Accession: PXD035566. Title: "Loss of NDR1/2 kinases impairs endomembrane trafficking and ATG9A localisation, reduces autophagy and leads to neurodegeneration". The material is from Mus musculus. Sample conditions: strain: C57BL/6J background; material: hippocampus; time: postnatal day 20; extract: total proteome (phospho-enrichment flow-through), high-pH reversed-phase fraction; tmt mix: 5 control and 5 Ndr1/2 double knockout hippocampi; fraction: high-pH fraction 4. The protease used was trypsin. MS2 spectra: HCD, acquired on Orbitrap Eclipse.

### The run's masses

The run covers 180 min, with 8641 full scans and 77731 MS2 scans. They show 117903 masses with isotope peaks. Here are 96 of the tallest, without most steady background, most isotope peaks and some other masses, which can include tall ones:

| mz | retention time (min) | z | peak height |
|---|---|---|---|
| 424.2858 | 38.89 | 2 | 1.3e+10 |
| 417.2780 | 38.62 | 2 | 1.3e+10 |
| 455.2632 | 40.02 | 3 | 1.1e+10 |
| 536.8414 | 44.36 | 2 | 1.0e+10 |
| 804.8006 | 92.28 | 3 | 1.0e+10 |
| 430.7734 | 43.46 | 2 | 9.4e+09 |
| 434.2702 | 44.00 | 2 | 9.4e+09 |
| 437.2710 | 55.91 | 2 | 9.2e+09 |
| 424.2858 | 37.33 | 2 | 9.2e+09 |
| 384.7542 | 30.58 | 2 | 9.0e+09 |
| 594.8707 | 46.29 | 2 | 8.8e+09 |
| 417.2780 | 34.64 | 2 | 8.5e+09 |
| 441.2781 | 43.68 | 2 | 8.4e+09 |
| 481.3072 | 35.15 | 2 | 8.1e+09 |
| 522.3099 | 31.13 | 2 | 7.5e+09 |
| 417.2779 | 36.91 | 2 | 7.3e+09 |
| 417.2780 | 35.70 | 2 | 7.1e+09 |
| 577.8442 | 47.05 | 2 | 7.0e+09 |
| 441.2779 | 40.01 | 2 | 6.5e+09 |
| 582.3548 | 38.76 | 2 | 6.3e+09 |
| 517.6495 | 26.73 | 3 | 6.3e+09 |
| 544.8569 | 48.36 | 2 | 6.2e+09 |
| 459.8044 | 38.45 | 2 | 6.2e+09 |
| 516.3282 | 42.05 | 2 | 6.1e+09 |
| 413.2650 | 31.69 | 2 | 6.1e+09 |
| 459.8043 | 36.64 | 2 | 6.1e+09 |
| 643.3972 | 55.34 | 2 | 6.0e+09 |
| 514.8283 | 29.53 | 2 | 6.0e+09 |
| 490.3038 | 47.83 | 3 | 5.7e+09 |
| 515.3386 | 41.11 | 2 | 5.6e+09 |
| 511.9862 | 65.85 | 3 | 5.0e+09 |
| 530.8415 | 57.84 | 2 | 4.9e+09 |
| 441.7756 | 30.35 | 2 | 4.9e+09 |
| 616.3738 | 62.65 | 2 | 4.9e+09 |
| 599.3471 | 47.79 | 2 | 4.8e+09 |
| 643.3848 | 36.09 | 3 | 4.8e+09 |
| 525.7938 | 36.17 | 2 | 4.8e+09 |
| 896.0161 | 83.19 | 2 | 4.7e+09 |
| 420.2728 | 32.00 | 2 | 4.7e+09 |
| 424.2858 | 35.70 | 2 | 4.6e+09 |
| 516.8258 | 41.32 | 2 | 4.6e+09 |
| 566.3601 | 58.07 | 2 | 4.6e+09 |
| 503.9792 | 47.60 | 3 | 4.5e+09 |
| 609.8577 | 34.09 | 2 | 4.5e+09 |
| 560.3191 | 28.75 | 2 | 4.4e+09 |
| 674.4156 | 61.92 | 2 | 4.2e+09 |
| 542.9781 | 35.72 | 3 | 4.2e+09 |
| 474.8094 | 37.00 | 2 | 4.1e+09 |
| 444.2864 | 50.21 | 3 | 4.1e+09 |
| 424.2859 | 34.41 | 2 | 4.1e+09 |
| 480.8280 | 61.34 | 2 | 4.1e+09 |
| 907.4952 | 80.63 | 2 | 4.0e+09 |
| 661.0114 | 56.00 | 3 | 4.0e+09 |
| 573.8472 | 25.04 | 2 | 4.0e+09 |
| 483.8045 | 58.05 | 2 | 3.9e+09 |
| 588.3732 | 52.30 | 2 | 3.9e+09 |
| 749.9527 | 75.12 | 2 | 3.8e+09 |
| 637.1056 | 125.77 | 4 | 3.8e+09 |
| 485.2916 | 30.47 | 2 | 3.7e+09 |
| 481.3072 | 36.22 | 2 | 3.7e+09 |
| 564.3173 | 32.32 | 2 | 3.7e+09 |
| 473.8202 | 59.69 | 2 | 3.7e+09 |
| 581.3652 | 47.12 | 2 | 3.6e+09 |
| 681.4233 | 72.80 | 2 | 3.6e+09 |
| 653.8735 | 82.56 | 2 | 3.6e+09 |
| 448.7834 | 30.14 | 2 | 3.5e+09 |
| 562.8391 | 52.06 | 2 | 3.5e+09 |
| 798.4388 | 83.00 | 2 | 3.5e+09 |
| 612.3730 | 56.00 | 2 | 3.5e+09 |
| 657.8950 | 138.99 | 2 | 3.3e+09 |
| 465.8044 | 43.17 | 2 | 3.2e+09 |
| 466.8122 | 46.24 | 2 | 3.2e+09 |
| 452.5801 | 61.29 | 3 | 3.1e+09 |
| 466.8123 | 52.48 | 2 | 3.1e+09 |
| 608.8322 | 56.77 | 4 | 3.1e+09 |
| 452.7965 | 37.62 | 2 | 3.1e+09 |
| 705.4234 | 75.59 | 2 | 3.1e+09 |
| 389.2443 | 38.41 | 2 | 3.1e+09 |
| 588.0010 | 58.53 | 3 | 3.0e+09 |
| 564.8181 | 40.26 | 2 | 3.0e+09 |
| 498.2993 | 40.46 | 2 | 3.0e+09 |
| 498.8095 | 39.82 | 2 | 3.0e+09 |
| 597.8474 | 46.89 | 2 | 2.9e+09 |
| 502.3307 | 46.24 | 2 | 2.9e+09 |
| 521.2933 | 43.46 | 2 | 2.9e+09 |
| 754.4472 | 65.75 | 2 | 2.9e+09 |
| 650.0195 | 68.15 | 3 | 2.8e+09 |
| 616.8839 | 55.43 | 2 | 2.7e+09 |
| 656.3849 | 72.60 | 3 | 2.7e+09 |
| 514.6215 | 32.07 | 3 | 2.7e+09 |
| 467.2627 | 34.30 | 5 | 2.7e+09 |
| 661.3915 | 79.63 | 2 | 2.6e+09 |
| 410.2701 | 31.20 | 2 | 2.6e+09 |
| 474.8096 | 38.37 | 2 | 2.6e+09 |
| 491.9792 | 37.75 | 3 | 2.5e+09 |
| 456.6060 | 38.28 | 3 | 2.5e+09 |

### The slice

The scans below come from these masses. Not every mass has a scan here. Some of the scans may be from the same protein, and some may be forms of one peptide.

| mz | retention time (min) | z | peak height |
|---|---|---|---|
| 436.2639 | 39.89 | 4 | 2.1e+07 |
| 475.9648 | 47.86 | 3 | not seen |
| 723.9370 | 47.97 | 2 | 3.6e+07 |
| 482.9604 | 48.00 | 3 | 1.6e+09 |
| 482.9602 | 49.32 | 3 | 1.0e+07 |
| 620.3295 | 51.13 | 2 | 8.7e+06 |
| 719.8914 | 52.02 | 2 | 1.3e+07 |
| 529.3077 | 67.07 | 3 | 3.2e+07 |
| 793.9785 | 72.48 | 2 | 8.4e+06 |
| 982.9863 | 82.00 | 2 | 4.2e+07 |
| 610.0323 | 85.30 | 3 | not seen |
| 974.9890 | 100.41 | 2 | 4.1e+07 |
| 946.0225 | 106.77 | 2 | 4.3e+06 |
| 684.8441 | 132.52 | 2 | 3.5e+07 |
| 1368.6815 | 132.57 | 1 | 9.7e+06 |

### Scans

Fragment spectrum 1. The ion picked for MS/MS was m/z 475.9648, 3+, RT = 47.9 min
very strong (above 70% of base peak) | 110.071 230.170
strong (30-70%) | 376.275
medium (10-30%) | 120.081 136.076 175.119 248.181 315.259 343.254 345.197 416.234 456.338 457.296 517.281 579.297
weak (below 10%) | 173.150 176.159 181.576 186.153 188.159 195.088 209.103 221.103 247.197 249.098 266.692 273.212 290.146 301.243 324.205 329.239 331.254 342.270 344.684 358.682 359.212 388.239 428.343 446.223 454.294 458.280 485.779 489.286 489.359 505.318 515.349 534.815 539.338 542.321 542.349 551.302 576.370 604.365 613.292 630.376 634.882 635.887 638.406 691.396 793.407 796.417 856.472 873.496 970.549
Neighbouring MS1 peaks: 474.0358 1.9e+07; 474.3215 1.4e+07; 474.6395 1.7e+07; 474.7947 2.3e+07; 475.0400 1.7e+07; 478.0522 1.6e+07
Candidates, best first:
#1 (tmt)-ILPPEDRK(tmt), 90%
Peaks accounted for:
- 230.170: intact tag
- 266.692: y2²⁺
- 315.259: a1
- 324.205: y3²⁺
- 343.254: b1
- 376.275: y1
- 428.343: a2
- 456.338: b2
- 485.779: y6²⁺
- 515.349: y2-NH3
- 542.321: y7²⁺
- 630.376: y3-NH3
- 856.472: y5-NH3
- 873.496: y5
- 970.549: y6

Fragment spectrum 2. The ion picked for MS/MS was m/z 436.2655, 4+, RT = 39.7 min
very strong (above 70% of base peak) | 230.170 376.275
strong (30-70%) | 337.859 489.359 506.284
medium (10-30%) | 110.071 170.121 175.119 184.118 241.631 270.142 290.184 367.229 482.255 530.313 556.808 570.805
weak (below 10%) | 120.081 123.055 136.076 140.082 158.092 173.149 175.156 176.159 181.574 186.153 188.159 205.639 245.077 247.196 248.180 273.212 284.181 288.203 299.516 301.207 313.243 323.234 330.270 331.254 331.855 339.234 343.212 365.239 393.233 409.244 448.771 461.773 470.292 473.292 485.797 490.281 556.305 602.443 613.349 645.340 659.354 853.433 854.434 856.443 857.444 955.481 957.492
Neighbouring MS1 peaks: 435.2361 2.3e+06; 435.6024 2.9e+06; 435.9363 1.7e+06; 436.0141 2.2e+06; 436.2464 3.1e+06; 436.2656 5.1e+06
Candidates, best first:
#1 (tmt)-HDGK(tmt)DEIIK(tmt), 99%
Peaks accounted for:
- 110.071: Imm-H
- 184.118: b1²⁺
- 230.170: intact tag
- 241.631: b2²⁺
- 245.077: int DE
- 270.142: b3²⁺
- 299.516: b4³⁺
- 337.859: b5³⁺
- 339.234: a1
- 367.229: b1
- 376.275: y1
- 448.771: b4²⁺
- 473.292: int K(tmt)D
- 482.255: b2
- 489.359: y2
- 506.284: b5²⁺
- 530.313: int DGK(tmt)
- 570.805: b6²⁺
- 602.443: y3
- 645.340: int DGK(tmt)D
- 659.354: int GK(tmt)DE

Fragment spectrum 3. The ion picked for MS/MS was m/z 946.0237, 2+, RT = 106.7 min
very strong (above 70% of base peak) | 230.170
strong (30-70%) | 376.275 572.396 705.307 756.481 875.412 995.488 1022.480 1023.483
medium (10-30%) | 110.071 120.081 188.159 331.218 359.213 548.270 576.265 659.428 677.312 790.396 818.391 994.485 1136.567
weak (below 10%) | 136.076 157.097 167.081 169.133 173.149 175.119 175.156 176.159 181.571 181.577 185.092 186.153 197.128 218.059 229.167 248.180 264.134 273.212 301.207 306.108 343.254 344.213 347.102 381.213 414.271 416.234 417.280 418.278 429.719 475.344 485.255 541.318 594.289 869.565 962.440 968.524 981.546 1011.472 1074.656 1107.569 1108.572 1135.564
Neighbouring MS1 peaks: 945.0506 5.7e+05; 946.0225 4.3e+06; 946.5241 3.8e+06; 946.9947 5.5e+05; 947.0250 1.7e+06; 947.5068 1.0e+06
Candidates, best first:
#1 (tmt)-EGC(cam)EIGFIPSPVK(tmt), 99%
Peaks accounted for:
- 120.081: Imm-F
- 157.097: int PS-CO
- 167.081: int PS-H2O
- 169.133: int PV-CO
- 185.092: int PS
- 197.128: int PV
- 218.059: int GC(cam)
- 230.170: intact tag
- 331.218: a1
- 347.102: int GC(cam)E
- 359.213: b1
- 376.275: y1
- 381.213: int PSPV
- 416.234: b2
- 475.344: y2
- 548.270: a3
- 572.396: y3
- 576.265: b3
- 659.428: y4
- 677.312: a4
- 705.307: b4
- 756.481: y5
- 790.396: a5
- 818.391: b5
- 869.565: y6
- 875.412: b6
- 994.485: a7
- 995.488: a7 M+1
- 1022.480: b7
- 1023.483: b7 M+1
- 1107.569: a8
- 1135.564: b8
- 1136.567: b8 M+1

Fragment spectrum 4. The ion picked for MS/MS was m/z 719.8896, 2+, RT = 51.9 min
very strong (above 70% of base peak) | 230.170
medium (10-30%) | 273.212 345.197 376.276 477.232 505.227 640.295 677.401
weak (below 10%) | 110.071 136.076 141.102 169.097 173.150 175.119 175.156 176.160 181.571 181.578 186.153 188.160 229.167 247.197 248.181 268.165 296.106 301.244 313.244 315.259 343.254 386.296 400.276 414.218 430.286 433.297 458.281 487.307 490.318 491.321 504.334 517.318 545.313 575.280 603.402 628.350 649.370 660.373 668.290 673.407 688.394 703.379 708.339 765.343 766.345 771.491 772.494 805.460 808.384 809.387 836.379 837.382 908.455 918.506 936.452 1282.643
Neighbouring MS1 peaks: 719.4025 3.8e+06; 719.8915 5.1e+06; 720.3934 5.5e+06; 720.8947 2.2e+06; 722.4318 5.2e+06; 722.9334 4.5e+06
Candidates, best first:
#1 (tmt)-DC(cam)YPAVQK(tmt), 99%
Peaks accounted for:
- 136.076: Imm-Y
- 230.170: intact tag
- 268.165: int PAV
- 345.197: b1
- 376.276: y1
- 477.232: a2
- 487.307: y2-NH3
- 504.334: y2
- 505.227: b2
- 603.402: y3
- 640.295: a3
- 668.290: b3
- 765.343: b4
- 771.491: y5
- 808.384: a5
- 836.379: b5

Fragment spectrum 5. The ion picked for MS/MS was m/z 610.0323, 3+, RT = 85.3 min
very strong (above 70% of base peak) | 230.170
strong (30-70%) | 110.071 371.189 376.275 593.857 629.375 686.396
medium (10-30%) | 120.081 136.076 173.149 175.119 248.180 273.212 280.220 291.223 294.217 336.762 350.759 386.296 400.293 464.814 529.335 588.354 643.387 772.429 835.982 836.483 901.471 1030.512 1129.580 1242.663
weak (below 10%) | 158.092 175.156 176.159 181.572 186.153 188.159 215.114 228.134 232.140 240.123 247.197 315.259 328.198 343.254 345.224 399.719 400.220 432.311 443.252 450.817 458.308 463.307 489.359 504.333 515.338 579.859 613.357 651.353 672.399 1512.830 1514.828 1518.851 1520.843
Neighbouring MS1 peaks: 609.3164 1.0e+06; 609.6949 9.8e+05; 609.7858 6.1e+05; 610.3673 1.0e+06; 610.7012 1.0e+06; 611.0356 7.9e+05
Candidates, best first: no confident match

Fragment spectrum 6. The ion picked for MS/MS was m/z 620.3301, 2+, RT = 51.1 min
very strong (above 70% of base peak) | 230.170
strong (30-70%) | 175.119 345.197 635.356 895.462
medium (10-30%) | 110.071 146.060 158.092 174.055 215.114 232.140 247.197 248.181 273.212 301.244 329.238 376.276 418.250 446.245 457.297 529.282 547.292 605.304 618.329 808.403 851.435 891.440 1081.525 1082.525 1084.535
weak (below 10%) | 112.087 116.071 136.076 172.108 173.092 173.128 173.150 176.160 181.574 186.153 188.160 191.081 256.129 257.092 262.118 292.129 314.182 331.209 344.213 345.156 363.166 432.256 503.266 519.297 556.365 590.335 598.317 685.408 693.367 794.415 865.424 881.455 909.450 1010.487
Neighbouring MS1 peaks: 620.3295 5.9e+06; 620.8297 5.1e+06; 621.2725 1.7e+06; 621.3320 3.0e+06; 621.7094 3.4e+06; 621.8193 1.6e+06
Candidates, best first:
#1 (tmt)-DTTAW(kyn)TVGR, 90%
Peaks accounted for:
- 112.087: Imm-R-NH3
- 158.092: y1-NH3
- 175.119: y1
- 215.114: y2-NH3
- 230.170: intact tag
- 232.140: y2
- 314.182: y3-NH3
- 331.209: y3
- 345.156: int TAW(kyn)-H2O
- 345.197: b1
- 363.166: int TAW(kyn)
- 418.250: a2
- 432.256: y4
- 446.245: b2
- 519.297: a3
- 529.282: b3-H2O
- 547.292: b3
- 590.335: a4
- 605.304: y5-NH3
- 618.329: b4
- 693.367: y6
- 794.415: y7
- 808.403: b5
- 881.455: a6
- 891.440: b6-H2O
- 895.462: y8
- 909.450: b6

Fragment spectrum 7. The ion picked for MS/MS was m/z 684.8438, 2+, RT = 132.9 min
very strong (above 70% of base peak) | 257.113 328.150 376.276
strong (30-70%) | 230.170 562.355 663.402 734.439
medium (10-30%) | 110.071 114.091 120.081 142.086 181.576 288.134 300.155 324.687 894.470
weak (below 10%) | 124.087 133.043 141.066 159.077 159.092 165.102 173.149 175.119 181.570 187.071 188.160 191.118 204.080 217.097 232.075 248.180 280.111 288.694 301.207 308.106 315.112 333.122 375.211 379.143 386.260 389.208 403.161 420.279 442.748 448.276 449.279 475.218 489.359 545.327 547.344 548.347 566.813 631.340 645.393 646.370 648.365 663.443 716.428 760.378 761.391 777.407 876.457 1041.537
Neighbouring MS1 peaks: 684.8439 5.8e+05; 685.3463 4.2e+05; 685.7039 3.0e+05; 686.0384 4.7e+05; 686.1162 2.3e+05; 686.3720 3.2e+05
Candidates, best first:
#1 (ac)-VDAFC(cam)ATWK(tmt), 99%
Peaks accounted for:
- 114.091: a1
- 120.081: Imm-F
- 133.043: Imm-C(cam)
- 142.086: b1
- 159.077: int DA-CO
- 159.092: Imm-W
- 187.071: int DA
- 204.080: int C(cam)A-CO
- 230.170: intact tag
- 232.075: int C(cam)A
- 257.113: b2
- 280.111: int FC(cam)-CO
- 288.134: int TW
- 300.155: a3
- 308.106: int FC(cam)
- 315.112: int C(cam)AT-H2O
- 328.150: b3
- 333.122: int C(cam)AT
- 376.276: y1
- 379.143: int AFC(cam)
- 475.218: b4
- 545.327: y2-NH3
- 562.355: y2
- 645.393: y3-H2O
- 646.370: y3-NH3
- 663.402: y3
- 716.428: y4-H2O
- 734.439: y4
- 876.457: y5-H2O
- 894.470: y5
- 1041.537: y6

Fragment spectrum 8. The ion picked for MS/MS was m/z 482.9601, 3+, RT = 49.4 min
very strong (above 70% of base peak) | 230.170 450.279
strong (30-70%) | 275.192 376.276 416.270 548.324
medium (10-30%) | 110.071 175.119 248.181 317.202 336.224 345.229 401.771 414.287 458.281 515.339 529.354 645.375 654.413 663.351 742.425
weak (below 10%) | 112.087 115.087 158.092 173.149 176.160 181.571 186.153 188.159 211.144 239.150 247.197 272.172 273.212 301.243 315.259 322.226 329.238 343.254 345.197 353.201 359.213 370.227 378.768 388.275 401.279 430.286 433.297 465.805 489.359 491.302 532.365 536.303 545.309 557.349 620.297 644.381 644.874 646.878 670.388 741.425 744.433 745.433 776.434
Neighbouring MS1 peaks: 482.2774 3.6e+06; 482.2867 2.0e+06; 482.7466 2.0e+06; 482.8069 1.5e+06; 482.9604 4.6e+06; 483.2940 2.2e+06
Candidates, best first:
#1 (tmt)-SVVRLDGDK(tmt), 99%
Peaks accounted for:
- 112.087: Imm-R-NH3
- 230.170: intact tag
- 317.202: b1
- 336.224: b4²⁺
- 376.276: y1
- 388.275: a2
- 416.270: b2
- 450.279: b6²⁺
- 491.302: y2
- 515.339: b3
- 536.303: b8²⁺
- 548.324: y3
- 654.413: b4-NH3
- 663.351: y4
- 776.434: y5

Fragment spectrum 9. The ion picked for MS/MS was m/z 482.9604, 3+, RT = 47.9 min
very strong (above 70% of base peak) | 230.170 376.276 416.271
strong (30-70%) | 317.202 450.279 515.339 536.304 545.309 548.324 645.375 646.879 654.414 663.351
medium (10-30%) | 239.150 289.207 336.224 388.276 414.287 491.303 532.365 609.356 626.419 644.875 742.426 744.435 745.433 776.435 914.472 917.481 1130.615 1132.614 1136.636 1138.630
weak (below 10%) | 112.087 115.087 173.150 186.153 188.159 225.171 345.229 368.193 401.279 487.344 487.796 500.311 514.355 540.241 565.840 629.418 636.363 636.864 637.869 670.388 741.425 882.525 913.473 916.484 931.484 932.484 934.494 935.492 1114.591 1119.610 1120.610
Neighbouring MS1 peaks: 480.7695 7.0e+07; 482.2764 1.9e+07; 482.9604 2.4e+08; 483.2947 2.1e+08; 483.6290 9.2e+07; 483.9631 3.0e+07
Same precursor as scan 8. Shared peaks include scan 8's b4²⁺, b6²⁺, b8²⁺, y1, y2, y3, y4 and y5.
Candidates, best first:
#1 (tmt)-SVVRLDGDK(tmt), 99%
Peaks accounted for:
- 112.087: Imm-R-NH3
- 230.170: intact tag
- 289.207: a1
- 317.202: b1
- 336.224: b4²⁺
- 376.276: y1
- 388.276: a2
- 416.271: b2
- 450.279: b6²⁺
- 487.344: a3
- 491.303: y2
- 515.339: b3
- 536.304: b8²⁺
- 548.324: y3
- 565.840: y8²⁺
- 654.414: b4-NH3
- 663.351: y4
- 776.435: y5
- 882.525: b6-NH3

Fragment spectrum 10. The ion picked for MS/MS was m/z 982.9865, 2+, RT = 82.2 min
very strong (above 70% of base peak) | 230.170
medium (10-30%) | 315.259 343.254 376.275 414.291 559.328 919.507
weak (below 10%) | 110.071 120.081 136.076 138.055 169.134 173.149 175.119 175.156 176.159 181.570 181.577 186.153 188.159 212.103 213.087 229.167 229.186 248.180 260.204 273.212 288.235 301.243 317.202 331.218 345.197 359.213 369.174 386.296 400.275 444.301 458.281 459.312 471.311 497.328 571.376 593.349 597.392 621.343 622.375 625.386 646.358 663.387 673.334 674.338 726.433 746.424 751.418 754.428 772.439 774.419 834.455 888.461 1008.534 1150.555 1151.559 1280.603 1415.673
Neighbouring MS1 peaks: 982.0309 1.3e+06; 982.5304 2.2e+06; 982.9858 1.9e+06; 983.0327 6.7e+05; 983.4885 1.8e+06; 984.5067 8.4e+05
Candidates, best first:
#1 (tmt)-LTDSQNFDEYM(ox)K(tmt), 99%
Peaks accounted for:
- 120.081: Imm-F
- 136.076: Imm-Y
- 230.170: intact tag
- 315.259: a1
- 343.254: b1
- 376.275: y1
- 444.301: b2
- 459.312: y2-CH4SO
- 559.328: b3
- 622.375: y3-CH4SO
- 646.358: b4
- 746.424: a5
- 751.418: y4-CH4SO
- 774.419: b5
- 888.461: b6
- 1150.555: b8

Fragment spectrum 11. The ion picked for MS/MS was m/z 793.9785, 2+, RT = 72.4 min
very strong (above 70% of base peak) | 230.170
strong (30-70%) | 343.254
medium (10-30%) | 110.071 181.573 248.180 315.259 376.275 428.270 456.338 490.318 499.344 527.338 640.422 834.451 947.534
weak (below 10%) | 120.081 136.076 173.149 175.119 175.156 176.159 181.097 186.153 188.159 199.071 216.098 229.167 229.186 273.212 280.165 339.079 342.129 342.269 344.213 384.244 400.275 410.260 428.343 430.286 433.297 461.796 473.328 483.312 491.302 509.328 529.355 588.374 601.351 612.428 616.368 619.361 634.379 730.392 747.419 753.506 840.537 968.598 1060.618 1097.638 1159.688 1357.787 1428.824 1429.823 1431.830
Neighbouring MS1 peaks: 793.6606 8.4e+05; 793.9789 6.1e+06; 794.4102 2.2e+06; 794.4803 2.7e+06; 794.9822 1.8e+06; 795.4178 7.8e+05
Candidates, best first:
#1 (tmt)-PTVIISQEGGK(tmt), 99%
Peaks accounted for:
- 230.170: intact tag
- 376.275: y1
- 400.275: a2
- 410.260: b2-H2O
- 428.270: b2
- 433.297: y2
- 490.318: y3
- 499.344: a3
- 509.328: b3-H2O
- 527.338: b3
- 601.351: y4-H2O
- 612.428: a4
- 619.361: y4
- 640.422: b4
- 730.392: y5-NH3
- 747.419: y5
- 753.506: b5
- 834.451: y6
- 840.537: b6
- 947.534: y7
- 968.598: b7
- 1060.618: y8
- 1097.638: b8
- 1159.688: y9

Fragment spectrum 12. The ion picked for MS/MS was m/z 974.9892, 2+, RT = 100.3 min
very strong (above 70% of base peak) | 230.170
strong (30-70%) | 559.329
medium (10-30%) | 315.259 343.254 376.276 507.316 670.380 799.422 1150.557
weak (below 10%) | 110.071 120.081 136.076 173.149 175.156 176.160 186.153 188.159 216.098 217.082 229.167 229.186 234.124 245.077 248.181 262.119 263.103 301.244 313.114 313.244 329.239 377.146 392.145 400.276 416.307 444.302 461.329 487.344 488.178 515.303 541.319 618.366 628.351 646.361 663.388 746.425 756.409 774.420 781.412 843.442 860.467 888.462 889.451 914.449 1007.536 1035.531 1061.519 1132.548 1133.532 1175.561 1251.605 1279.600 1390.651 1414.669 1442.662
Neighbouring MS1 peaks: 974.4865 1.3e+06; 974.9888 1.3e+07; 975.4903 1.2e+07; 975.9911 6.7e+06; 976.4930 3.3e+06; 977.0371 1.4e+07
Against scan 10, this peptide measures about 15.99 Da lighter. Shared peaks include scan 10's b1, b2, b3, b4, b5, b6, b8 and y1.
Candidates, best first:
#1 (tmt)-LTDSQNFDEYMK(tmt), 99%
Peaks accounted for:
- 120.081: Imm-F
- 136.076: Imm-Y
- 216.098: int SQ
- 217.082: int TD
- 230.170: intact tag
- 234.124: int NF-CO
- 245.077: int DE
- 262.119: int NF
- 263.103: int FD
- 315.259: a1
- 343.254: b1
- 376.276: y1
- 377.146: int NFD
- 392.145: int FDE
- 416.307: a2
- 444.302: b2
- 507.316: y2
- 541.319: b3-H2O
- 559.329: b3
- 618.366: a4
- 628.351: b4-H2O
- 646.361: b4
- 670.380: y3
- 746.425: a5
- 756.409: b5-H2O
- 774.420: b5
- 781.412: y4-H2O
- 799.422: y4
- 860.467: a6
- 888.462: b6
- 914.449: y5
- 1007.536: a7
- 1035.531: b7
- 1061.519: y6
- 1132.548: b8-H2O
- 1133.532: b8-NH3
- 1150.557: b8
- 1175.561: y7
- 1251.605: a9
- 1279.600: b9
- 1390.651: y9
- 1414.669: a10
- 1442.662: b10

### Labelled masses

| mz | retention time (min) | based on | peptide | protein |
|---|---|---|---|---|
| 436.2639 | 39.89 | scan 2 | (tmt)-HDGK(tmt)DEIIK(tmt) | Cyfip1 |
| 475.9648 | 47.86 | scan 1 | (tmt)-ILPPEDRK(tmt) | Ndufaf4 |
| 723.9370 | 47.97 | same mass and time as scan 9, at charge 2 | (tmt)-SVVRLDGDK(tmt) | Fabp7 |
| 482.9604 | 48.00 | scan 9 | (tmt)-SVVRLDGDK(tmt) | Fabp7 |
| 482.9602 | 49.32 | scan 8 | (tmt)-SVVRLDGDK(tmt) | Fabp7 |
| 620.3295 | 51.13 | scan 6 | (tmt)-DTTAW(kyn)TVGR | Kpnb1 |
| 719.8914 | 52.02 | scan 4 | (tmt)-DC(cam)YPAVQK(tmt) | Kpnb1 |
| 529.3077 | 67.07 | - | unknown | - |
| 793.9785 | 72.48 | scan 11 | (tmt)-PTVIISQEGGK(tmt) | Fabp7 |
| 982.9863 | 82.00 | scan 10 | (tmt)-LTDSQNFDEYM(ox)K(tmt) | Fabp7 |
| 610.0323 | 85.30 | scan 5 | unknown | - |
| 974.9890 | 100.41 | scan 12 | (tmt)-LTDSQNFDEYMK(tmt) | Fabp7 |
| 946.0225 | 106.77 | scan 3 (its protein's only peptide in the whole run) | (tmt)-EGC(cam)EIGFIPSPVK(tmt) | Cacnb2 (rests on one peptide) |
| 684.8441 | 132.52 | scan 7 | (ac)-VDAFC(cam)ATWK(tmt) | Fabp7 |
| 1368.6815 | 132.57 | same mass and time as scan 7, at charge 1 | (ac)-VDAFC(cam)ATWK(tmt) | Fabp7 |

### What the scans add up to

- Scans 4 and 6: 2 peptides of Importin subunit beta-1 (Kpnb1, P70168). These scans cover residues 426-434 and 542-549 of its 876 residues.
- Scans 7, 8, 9, 10, 11 and 12: 4 peptides of Fatty acid-binding protein, brain (Fabp7, P51880). These scans cover residues 2-22, 39-49 and 83-91 of its 132 residues.